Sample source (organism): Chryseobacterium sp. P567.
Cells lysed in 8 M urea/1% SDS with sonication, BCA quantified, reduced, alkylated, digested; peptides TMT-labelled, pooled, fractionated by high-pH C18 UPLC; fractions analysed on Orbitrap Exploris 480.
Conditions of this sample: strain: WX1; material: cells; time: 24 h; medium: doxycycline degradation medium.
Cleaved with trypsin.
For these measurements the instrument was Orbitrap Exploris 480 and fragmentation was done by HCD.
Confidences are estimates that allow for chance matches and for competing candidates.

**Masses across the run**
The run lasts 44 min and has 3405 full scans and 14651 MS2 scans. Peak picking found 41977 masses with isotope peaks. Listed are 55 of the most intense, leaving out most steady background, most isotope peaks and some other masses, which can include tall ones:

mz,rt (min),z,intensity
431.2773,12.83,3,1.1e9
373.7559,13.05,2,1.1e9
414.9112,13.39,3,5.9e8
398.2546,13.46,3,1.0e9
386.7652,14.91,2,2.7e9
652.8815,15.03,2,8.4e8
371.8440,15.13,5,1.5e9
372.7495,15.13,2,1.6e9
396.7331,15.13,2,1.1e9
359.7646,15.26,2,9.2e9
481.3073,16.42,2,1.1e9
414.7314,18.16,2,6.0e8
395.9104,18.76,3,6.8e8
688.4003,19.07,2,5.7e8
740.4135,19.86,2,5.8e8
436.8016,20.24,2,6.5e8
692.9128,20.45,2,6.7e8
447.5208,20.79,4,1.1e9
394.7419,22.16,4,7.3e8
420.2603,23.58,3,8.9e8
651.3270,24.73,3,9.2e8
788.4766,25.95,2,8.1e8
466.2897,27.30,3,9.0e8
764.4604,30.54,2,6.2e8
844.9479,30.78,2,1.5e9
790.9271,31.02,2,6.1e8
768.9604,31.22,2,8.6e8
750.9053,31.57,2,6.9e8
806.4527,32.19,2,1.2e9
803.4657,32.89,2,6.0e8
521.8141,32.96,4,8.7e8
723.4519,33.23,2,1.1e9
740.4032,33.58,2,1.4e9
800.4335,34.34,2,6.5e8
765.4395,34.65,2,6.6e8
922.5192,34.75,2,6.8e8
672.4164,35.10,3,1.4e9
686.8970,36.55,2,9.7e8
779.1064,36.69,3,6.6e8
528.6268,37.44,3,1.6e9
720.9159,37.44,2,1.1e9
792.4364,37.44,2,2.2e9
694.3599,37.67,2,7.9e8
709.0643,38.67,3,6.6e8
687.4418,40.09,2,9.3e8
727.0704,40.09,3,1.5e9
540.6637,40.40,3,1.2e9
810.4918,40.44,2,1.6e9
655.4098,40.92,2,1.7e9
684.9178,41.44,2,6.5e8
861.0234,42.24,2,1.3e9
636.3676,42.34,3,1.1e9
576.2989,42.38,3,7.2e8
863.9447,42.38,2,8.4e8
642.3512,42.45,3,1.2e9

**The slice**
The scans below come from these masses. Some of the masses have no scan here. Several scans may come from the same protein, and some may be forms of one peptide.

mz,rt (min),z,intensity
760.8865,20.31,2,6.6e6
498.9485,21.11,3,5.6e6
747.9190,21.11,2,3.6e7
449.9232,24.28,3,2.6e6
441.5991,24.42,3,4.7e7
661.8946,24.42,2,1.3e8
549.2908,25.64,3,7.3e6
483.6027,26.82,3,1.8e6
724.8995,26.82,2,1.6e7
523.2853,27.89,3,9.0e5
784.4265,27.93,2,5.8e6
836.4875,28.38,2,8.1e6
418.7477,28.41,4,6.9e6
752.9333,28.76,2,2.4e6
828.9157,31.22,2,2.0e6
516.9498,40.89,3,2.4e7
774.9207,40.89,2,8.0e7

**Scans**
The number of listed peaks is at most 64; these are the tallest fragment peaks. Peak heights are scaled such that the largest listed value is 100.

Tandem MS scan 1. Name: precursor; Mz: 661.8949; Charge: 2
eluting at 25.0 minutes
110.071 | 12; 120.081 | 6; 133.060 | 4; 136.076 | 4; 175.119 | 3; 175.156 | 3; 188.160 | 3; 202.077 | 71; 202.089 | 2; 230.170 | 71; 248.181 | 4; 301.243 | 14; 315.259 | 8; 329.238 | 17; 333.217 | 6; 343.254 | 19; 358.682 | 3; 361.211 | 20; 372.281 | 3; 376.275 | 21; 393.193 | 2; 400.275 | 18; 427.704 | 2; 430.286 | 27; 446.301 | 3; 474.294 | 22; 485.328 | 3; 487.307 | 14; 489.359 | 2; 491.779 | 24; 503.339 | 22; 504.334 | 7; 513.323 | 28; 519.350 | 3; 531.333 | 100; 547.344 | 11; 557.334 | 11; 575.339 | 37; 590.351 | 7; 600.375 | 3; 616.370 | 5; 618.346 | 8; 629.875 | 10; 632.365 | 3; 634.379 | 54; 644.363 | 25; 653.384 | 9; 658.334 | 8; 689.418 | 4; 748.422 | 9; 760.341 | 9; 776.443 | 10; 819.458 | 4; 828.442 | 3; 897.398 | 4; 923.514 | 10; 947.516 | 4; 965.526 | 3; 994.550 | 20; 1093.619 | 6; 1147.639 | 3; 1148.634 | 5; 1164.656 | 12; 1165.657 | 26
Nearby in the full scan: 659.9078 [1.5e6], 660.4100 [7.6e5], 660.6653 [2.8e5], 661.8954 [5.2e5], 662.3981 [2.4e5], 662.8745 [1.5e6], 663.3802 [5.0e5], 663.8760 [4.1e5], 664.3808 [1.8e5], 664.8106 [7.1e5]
Fragment ions: y1 (376.275), y2 (504.334), y4 (689.418), y5 (776.443), y6 (923.514), y7 (994.550), b1 (329.238), b2 (400.275), b3 (547.344), b4 (634.379), b5 (748.422), b6 (819.458), b7 (947.516), y2-17 (487.307), b4-18 (616.370), a1 (301.243), a2 (372.281), a3 (519.350), prec-17^2 (653.384), imm F (120.081), tag ion (230.170)
Match: (+229.16)-VAFSNAQK(+229.16)
Conf.: almost certain, 99%
Not ruled out: none close
Protein: Efflux RND transporter periplasmic adaptor subunit (EU348_22140, A0A411DTL4, Chryseobacterium indologenes)

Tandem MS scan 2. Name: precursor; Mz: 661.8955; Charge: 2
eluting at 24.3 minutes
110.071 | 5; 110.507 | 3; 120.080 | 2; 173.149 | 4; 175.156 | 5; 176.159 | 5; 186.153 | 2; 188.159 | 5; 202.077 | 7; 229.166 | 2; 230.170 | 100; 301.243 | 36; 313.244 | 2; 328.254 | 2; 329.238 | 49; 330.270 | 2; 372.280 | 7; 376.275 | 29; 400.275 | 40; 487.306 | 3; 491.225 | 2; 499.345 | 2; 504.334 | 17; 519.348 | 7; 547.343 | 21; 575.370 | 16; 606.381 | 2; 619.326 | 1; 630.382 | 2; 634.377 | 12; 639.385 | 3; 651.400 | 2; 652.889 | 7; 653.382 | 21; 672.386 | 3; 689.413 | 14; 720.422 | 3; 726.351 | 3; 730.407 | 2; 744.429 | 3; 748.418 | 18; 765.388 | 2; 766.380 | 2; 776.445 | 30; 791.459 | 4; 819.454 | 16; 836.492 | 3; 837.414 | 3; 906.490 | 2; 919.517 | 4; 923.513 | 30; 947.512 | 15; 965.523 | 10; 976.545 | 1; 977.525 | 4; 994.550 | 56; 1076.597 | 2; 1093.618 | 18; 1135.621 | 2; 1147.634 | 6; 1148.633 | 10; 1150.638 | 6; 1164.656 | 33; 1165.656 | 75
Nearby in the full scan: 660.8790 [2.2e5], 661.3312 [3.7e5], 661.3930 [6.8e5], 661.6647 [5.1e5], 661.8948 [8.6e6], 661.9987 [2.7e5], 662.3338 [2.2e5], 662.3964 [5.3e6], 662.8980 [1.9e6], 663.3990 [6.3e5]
The same precursor as scan 1. Recurring here: scan 1's b6, b7, y1, y2, y4, y5, y6 and y7.
Fragment ions: y1 (376.275), y2 (504.334), y3 (575.370), y4 (689.413), y5 (776.445), y6 (923.513), y7 (994.550), b1 (329.238), b2 (400.275), b3 (547.343), b4 (634.377), b5 (748.418), b6 (819.454), b7 (947.512), y2-17 (487.306), y4-17 (672.386), y6-17 (906.490), y7-18 (976.545), y7-17 (977.525), b5-18 (730.407), a1 (301.243), a2 (372.280), a3 (519.348), a4 (606.381), a5 (720.422), a6 (791.459), a7 (919.517), prec-18^2 (652.889), prec-17^2 (653.382), imm F (120.080), tag ion (230.170)
Match: (+229.16)-VAFSNAQK(+229.16)
Conf.: almost certain, 99%
Not ruled out: none close
Protein: Efflux RND transporter periplasmic adaptor subunit (EU348_22140, A0A411DTL4, Chryseobacterium indologenes)

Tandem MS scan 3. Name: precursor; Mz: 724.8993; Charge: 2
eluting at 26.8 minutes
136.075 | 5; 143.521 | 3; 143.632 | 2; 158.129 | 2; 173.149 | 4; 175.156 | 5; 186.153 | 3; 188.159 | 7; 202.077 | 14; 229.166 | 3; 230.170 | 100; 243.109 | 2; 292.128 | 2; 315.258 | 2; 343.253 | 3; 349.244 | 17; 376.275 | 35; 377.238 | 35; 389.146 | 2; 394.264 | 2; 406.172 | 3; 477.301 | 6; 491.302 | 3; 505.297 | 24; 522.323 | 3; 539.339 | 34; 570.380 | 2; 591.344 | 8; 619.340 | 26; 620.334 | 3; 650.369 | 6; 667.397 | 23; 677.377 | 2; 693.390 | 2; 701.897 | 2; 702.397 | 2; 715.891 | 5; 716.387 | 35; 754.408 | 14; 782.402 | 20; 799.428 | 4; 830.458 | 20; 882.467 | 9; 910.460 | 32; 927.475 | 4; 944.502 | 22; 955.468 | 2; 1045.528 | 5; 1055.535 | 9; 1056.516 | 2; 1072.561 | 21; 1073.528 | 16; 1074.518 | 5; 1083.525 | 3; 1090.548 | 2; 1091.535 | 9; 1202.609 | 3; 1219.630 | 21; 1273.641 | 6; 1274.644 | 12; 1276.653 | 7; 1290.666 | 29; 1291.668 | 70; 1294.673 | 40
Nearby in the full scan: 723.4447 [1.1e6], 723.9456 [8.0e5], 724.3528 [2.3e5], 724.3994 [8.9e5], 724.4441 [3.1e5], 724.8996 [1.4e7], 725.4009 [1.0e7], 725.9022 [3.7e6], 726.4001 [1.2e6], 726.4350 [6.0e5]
Fragment ions: y1 (376.275), y2 (539.339), y3 (667.397), y4 (830.458), y5 (944.502), y6 (1072.561), b1 (377.238), b2 (505.297), b3 (619.340), b4 (782.402), b5 (910.460), b6 (1073.528), y3-17 (650.369), y5-17 (927.475), a1 (349.244), a2 (477.301), a3 (591.344), a4 (754.408), a5 (882.467), a6 (1045.528), prec-18^2 (715.891), prec-17^2 (716.387), int(QN) (243.109), int(YQ) (292.128), int(QNY) (406.172), imm Y (136.075), tag ion (230.170)
Match: (+229.16)-FQNYQYK(+229.16)
Conf.: almost certain, 99%
Not ruled out: none close
Protein: a variant or close relative of Outer membrane protein/protective antigen OMA87 (EU348_00910, A0A411DHC4, Chryseobacterium indologenes)

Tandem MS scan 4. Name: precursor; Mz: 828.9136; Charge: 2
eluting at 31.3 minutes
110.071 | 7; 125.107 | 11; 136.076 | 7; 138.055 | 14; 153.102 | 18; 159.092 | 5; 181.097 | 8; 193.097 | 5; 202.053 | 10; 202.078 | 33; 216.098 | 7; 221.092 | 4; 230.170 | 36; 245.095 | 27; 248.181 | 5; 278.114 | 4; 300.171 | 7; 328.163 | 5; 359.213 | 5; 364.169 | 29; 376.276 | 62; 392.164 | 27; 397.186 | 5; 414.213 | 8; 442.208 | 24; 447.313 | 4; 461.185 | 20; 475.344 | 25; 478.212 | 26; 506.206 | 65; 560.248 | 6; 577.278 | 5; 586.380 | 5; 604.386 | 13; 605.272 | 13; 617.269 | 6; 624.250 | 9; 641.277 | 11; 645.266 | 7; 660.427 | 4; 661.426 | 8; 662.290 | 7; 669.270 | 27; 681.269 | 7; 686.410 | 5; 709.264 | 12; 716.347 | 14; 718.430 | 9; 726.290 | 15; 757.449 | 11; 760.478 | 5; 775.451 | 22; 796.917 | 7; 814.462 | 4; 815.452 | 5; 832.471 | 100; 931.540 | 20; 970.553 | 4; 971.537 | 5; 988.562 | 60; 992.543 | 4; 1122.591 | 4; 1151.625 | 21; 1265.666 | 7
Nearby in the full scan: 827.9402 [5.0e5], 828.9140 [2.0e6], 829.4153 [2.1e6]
Fragment ions: y1 (376.276), y2 (475.344), y3 (604.386), y4 (718.430), y5 (775.451), y6 (832.471), y7 (931.540), y8 (988.562), y9 (1151.625), y10 (1265.666), b2 (245.095), b3 (392.164), b4 (506.206), b5 (669.270), b6 (726.290), y3-18 (586.380), y6-18 (814.462), y6-17 (815.452), y8-18 (970.553), y8-17 (971.537), b6-17 (709.264), a3 (364.169), a4 (478.212), a5 (641.277), int(YG-28) (193.097), int(YG) (221.092), int(NY) (278.114), int(VGGN) (328.163), imm Y (136.076), tag ion (230.170)
Match: (+42.01)-AMFNYGVGGNEVK(+229.16)
Conf.: almost certain, 99%
Not ruled out: none close
Protein: Type VI secretion system contractile sheath small subunit (EU348_16565, A0A411DQP1, Chryseobacterium indologenes)

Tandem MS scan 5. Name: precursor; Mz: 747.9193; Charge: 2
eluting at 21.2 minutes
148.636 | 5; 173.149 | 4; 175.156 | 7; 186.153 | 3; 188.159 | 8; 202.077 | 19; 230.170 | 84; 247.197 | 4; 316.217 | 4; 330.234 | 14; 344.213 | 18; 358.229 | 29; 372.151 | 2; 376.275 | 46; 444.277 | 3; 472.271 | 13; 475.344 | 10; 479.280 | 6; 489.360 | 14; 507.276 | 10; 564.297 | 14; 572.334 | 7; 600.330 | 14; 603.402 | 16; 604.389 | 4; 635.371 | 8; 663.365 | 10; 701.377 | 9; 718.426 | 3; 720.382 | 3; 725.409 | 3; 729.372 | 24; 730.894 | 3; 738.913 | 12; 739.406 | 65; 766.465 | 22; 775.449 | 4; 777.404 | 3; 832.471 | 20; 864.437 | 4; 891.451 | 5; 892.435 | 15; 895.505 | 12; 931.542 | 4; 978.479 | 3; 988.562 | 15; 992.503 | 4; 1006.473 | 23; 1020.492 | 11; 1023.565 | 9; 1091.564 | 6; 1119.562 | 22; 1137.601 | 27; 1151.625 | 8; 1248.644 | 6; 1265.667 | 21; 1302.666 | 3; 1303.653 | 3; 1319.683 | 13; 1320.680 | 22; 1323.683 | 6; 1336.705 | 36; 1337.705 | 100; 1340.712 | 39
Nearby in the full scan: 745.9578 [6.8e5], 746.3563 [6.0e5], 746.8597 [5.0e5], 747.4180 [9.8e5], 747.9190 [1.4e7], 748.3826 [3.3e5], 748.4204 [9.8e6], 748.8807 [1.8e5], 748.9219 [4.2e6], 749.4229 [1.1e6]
Compared with scan 4, this peptide measures about 161.99 Da lighter. The peaks in common include that scan's y2, y3, y4, y5, y6, y7, y8 and y9. Moved by the same mass: scan 4's b4 to 344.213 (b1 here), b5 to 507.276 (b2 here), b6 to 564.297 (b3 here).
Fragment ions: y1 (376.275), y2 (475.344), y3 (604.389), y4 (718.426), y5 (775.449), y6 (832.471), y7 (931.542), y8 (988.562), y9 (1151.625), b1 (344.213), b2 (507.276), b3 (564.297), b4 (663.365), b5 (720.382), b6 (777.404), b7 (891.451), b8 (1020.492), b9 (1119.562), a1 (316.217), a2 (479.280), a4 (635.371), a8 (992.503), a9 (1091.564), prec-18^2 (738.913), prec-17^2 (739.406), tag ion (230.170)
Match: (+229.16)-NYGVGGNEVK(+229.16)
Conf.: almost certain, 99%
Not ruled out: none close
Protein: Type VI secretion system contractile sheath small subunit (EU348_16565, A0A411DQP1, Chryseobacterium indologenes)

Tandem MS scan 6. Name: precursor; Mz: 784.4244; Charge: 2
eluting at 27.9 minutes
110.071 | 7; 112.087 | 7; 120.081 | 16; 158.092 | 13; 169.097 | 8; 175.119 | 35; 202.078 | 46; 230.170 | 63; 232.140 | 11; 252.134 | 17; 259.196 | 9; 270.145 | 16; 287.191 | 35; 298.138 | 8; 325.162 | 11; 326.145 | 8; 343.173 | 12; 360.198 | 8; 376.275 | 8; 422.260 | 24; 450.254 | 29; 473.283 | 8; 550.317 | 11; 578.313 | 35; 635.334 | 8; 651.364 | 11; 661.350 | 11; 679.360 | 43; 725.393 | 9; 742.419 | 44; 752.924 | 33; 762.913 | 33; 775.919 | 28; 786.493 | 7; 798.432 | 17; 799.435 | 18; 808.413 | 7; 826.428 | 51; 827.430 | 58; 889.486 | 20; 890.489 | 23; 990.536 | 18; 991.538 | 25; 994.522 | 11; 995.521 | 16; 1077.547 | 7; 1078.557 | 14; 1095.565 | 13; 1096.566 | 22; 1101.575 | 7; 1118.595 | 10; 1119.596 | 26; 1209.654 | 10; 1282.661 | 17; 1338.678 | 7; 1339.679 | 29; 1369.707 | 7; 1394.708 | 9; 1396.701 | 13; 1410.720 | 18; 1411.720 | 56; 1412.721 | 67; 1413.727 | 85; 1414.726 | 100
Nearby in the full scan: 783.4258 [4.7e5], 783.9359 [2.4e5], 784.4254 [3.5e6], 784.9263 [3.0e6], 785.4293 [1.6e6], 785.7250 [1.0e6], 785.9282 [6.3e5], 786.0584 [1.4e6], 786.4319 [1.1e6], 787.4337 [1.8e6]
Fragment ions: y1 (175.119), y2 (232.140), y3 (360.198), y4 (473.283), y7 (742.419), y8 (889.486), y9 (990.536), y10 (1118.595), b1 (287.191), b2 (450.254), b3 (578.313), b4 (679.360), b5 (826.428), b7 (994.522), b8 (1095.565), y1-17 (158.092), y3-17 (343.173), y7-17 (725.393), y10-17 (1101.575), b4-18 (661.350), b5-18 (808.413), b8-18 (1077.547), a1 (259.196), a2 (422.260), a3 (550.317), a4 (651.364), a5 (798.432), int(PAT-18) (252.134), int(PAT) (270.145), imm R-17 (112.087), imm F (120.081), tag ion (230.170), y8 isotope (890.489)
Match: (+229.16)-GYQTFPATIQGR
Conf.: almost certain, 99%
Not ruled out: none close
Protein: Efflux RND transporter periplasmic adaptor subunit (EU348_22140, A0A411DTL4, Chryseobacterium indologenes)

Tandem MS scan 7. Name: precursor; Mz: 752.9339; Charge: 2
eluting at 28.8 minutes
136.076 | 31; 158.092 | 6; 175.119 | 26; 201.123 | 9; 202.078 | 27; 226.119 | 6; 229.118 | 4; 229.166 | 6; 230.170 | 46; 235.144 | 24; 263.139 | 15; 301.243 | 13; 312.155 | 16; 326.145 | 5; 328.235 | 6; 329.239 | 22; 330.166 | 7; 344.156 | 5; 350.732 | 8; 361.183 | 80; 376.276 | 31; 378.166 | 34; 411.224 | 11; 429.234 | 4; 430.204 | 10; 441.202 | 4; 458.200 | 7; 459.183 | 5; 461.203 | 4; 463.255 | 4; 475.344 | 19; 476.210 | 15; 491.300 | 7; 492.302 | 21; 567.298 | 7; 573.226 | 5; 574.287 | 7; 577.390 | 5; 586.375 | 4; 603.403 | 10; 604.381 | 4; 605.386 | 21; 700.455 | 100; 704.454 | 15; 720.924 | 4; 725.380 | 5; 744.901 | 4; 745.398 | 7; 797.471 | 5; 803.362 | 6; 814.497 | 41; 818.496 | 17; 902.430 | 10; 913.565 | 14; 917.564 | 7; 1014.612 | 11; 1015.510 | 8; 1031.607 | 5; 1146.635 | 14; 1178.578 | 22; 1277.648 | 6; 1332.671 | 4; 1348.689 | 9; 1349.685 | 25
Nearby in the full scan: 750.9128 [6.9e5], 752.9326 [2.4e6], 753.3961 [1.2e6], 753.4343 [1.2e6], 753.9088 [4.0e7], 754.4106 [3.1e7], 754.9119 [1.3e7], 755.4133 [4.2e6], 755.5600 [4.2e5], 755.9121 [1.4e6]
Fragment ions: y1 (376.276), y2 (475.344), y3 (603.403), y4 (700.455), y5 (814.497), y6 (913.565), y7 (1014.612), b2 (263.139), b3 (378.166), y3-17 (586.375), y5-17 (797.471), b5-18 (574.287), a2 (235.144), int(DLT-18) (312.155), int(DLT) (330.166), int(VDLT) (429.234), imm Y (136.076), tag ion (230.170)
Match: YVDLTVNPQVK(+229.16)
Conf.: almost certain, 99%
Not ruled out: none close
Protein: Lysine--tRNA ligase (lysS, A0AAD0YZA9, Chryseobacterium indologenes)

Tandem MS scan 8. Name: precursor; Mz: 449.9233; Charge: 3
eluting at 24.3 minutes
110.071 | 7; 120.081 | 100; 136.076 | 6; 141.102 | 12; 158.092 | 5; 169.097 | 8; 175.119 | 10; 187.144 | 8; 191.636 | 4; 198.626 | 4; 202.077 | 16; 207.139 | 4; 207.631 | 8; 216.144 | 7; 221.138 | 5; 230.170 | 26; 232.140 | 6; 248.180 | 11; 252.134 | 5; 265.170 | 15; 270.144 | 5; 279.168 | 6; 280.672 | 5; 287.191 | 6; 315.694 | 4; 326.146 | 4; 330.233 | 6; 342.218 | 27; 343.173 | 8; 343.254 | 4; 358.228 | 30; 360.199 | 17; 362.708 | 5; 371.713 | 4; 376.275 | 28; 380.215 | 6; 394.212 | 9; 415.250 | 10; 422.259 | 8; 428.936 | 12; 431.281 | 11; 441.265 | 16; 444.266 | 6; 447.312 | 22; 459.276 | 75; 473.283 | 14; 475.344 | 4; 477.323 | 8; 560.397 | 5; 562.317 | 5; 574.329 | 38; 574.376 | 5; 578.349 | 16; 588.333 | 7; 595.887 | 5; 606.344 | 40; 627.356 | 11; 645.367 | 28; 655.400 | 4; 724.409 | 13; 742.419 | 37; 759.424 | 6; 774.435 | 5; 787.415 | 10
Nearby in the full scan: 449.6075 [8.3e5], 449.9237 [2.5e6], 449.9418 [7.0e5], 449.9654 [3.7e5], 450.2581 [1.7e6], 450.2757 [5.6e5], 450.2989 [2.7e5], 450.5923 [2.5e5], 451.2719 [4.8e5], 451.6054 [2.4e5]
Compared with scan 6, the neutral mass is about 220.09 Da lighter. Shared peaks include scan 6's y1, y2, y3, y4 and y7. Moved by the same mass: scan 6's b3 to 358.228 (b1 here), b4 to 459.276 (b2 here), b5 to 606.344 (b3 here), b7 to 774.435 (b5 here).
Fragment ions: y1 (175.119), y2 (232.140), y3 (360.199), y4 (473.283), y5 (574.329), y6 (645.367), y7 (742.419), y7^2 (371.713), b1 (358.228), b2 (459.276), b3 (606.344), b5 (774.435), y1-17 (158.092), y3-17 (343.173), y6-18 (627.356), y7-18 (724.409), y7-18^2 (362.708), b2-18 (441.265), b3-18 (588.333), a1 (330.233), a2 (431.281), a3 (578.349), int(PA-28) (141.102), int(PA) (169.097), int(PAT-18) (252.134), int(PAT) (270.144), imm F (120.081), tag ion (230.170)
Match: (+229.16)-QTFPATIQGR
Conf.: almost certain, 99%
Not ruled out: none close
Protein: Efflux RND transporter periplasmic adaptor subunit (EU348_22140, A0A411DTL4, Chryseobacterium indologenes)

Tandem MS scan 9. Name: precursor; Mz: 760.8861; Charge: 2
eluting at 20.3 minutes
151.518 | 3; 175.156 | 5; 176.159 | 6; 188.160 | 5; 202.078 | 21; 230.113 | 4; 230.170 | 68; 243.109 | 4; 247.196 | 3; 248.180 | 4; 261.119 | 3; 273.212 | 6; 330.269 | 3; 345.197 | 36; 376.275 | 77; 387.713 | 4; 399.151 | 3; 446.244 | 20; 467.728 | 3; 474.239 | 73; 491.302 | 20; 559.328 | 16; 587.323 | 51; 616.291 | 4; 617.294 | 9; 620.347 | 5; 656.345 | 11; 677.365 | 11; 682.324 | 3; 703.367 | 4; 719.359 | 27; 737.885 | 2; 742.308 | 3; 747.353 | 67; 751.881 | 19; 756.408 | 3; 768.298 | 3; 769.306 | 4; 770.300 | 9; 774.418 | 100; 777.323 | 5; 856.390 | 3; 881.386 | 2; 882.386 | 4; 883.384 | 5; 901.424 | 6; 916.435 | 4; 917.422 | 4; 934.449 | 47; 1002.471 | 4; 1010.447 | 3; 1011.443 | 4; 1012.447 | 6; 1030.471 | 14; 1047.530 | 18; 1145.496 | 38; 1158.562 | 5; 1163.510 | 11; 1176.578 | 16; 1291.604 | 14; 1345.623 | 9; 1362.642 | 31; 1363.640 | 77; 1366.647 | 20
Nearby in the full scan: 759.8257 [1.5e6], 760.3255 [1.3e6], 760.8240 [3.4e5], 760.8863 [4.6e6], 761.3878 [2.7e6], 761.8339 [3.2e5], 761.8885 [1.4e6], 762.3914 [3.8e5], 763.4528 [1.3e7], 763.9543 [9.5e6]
Fragment ions: y1 (376.275), y2 (491.302), y3 (620.347), y4 (677.365), y5 (774.418), y5^2 (387.713), y6 (934.449), y6^2 (467.728), y7 (1047.530), y8 (1176.578), b1 (345.197), b2 (474.239), b3 (587.323), b4 (747.353), b6 (901.424), b7 (1030.471), b8 (1145.496), y5-18 (756.408), y6-18 (916.435), y6-17 (917.422), y8-18 (1158.562), a2 (446.244), a3 (559.328), a4 (719.359), a7 (1002.471), prec-18^2 (751.881), int(PGED) (399.151), tag ion (230.170)
Match: (+229.16)-DEIC(+57.02)PGEDK(+229.16)
Conf.: almost certain, 99%
Not ruled out: none close
Protein: Lysine--tRNA ligase (lysS, A0AAD0YZA9, Chryseobacterium indologenes)

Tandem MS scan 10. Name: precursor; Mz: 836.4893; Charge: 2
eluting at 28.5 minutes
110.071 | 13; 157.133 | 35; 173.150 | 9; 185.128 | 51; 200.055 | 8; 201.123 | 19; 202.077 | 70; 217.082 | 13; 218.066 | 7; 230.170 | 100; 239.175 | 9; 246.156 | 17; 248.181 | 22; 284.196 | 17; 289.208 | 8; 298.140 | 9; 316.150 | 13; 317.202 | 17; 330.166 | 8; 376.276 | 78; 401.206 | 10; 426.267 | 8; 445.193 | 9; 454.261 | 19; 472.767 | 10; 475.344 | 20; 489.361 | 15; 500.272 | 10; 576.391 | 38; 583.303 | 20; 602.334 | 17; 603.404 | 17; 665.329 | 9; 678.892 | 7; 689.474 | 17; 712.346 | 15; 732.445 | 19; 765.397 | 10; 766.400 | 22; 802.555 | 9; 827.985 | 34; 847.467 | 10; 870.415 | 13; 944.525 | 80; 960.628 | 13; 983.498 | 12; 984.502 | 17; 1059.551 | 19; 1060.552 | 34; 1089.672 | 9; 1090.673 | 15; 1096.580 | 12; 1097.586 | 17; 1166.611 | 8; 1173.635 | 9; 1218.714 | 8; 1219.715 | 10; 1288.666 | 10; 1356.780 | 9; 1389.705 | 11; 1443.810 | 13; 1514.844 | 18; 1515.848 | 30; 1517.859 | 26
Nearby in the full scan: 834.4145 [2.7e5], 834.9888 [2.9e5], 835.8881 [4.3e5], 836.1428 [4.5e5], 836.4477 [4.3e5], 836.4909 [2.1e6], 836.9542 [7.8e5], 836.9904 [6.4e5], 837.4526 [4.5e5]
Fragment ions: y1 (376.276), y2 (489.361), y3 (576.391), y4 (689.474), y5 (802.555), y7 (960.628), y8 (1089.672), y9 (1218.714), b1 (317.202), b2 (454.261), b3 (583.303), b4 (712.346), b6 (870.415), b7 (983.498), b8 (1096.580), a1 (289.208), a2 (426.267), imm H (110.071), tag ion (230.170), y9 isotope (1219.715)
Match: (+229.16)-SHEEGTLISLK(+229.16)
Conf.: almost certain, 99%
Not ruled out: none close
Protein: a variant or close relative of Uncharacterized protein (EG352_09730, A0A1Z3W3N2, Chryseobacterium indologenes)

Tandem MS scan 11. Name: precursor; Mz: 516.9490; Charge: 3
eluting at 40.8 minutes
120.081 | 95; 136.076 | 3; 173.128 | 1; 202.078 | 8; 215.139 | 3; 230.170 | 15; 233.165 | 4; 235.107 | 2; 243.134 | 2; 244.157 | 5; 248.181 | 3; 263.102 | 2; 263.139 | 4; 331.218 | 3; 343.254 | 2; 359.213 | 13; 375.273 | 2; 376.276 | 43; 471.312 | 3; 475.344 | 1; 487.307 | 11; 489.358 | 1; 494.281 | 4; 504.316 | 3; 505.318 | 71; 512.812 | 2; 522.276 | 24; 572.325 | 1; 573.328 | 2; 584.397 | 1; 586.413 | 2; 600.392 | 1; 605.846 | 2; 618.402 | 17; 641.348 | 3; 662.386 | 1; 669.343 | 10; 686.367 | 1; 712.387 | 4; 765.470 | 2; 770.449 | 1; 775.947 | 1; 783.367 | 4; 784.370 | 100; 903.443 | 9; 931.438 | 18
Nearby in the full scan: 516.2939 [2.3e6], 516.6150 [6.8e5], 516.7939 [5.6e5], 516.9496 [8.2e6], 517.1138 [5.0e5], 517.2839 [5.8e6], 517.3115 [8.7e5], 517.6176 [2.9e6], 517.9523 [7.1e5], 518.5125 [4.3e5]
Fragment ions: y1 (376.276), y2 (505.318), y3 (618.402), y4 (765.470), b1 (359.213), b2 (522.276), b3 (669.343), b4 (784.370), b5 (931.438), y2-18 (487.307), y2-18^2 (244.157), y3-18 (600.392), a1 (331.218), a2 (494.281), a3 (641.348), a5 (903.443), int(LE-28) (215.139), int(FD-28) (235.107), int(LE) (243.134), int(FD) (263.102), imm F (120.081), imm Y (136.076), tag ion (230.170)
Match: (+229.16)-EYFDFLEK(+229.16)
Conf.: almost certain, 99%
Not ruled out: none close
Protein: Efflux RND transporter periplasmic adaptor subunit (EU348_22140, A0A411DTL4, Chryseobacterium indologenes)

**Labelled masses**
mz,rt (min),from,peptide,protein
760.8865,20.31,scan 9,(+229.16)-DEIC(+57.02)PGEDK(+229.16),lysS
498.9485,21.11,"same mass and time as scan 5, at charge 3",(+229.16)-NYGVGGNEVK(+229.16),Type VI secretion system contractile sheath small subunit (A0A411DQP1)
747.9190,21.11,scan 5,(+229.16)-NYGVGGNEVK(+229.16),Type VI secretion system contractile sheath small subunit (A0A411DQP1)
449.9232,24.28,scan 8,(+229.16)-QTFPATIQGR,Efflux RND transporter periplasmic adaptor subunit (A0A411DTL4)
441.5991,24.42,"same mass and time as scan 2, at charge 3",(+229.16)-VAFSNAQK(+229.16),Efflux RND transporter periplasmic adaptor subunit (A0A411DTL4)
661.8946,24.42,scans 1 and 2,(+229.16)-VAFSNAQK(+229.16),Efflux RND transporter periplasmic adaptor subunit (A0A411DTL4)
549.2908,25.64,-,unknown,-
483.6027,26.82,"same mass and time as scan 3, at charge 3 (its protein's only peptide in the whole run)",(+229.16)-FQNYQYK(+229.16),a variant or close relative of Outer membrane protein/protective antigen OMA87 (A0A411DHC4) (rests on one peptide)
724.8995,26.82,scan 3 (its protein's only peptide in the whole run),(+229.16)-FQNYQYK(+229.16),a variant or close relative of Outer membrane protein/protective antigen OMA87 (A0A411DHC4) (rests on one peptide)
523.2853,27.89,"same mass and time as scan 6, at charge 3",(+229.16)-GYQTFPATIQGR,Efflux RND transporter periplasmic adaptor subunit (A0A411DTL4)
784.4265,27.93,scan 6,(+229.16)-GYQTFPATIQGR,Efflux RND transporter periplasmic adaptor subunit (A0A411DTL4)
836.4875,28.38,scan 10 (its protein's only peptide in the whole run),(+229.16)-SHEEGTLISLK(+229.16),a variant or close relative of Uncharacterized protein (A0A1Z3W3N2) (rests on one peptide)
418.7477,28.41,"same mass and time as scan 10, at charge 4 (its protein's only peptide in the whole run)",(+229.16)-SHEEGTLISLK(+229.16),a variant or close relative of Uncharacterized protein (A0A1Z3W3N2) (rests on one peptide)
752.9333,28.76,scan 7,YVDLTVNPQVK(+229.16),lysS
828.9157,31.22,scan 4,(+42.01)-AMFNYGVGGNEVK(+229.16),Type VI secretion system contractile sheath small subunit (A0A411DQP1)
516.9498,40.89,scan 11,(+229.16)-EYFDFLEK(+229.16),Efflux RND transporter periplasmic adaptor subunit (A0A411DTL4)
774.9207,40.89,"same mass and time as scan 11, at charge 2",(+229.16)-EYFDFLEK(+229.16),Efflux RND transporter periplasmic adaptor subunit (A0A411DTL4)

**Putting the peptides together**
- Scans 1, 2, 6, 8 and 11: 4 peptides of Efflux RND transporter periplasmic adaptor subunit (EU348_22140, A0A411DTL4, Chryseobacterium indologenes). These scans cover residues 43-54, 227-234 and 284-291 of its 395 residues.
- Scans 4 and 5: 2 peptides of Type VI secretion system contractile sheath small subunit (EU348_16565, A0A411DQP1, Chryseobacterium indologenes). These scans cover residues 40-52 of its 186 residues.
- Scans 7 and 9: 2 peptides of Lysine--tRNA ligase (lysS, A0AAD0YZA9, Chryseobacterium indologenes). These scans cover residues 83-91 and 165-175 of its 565 residues.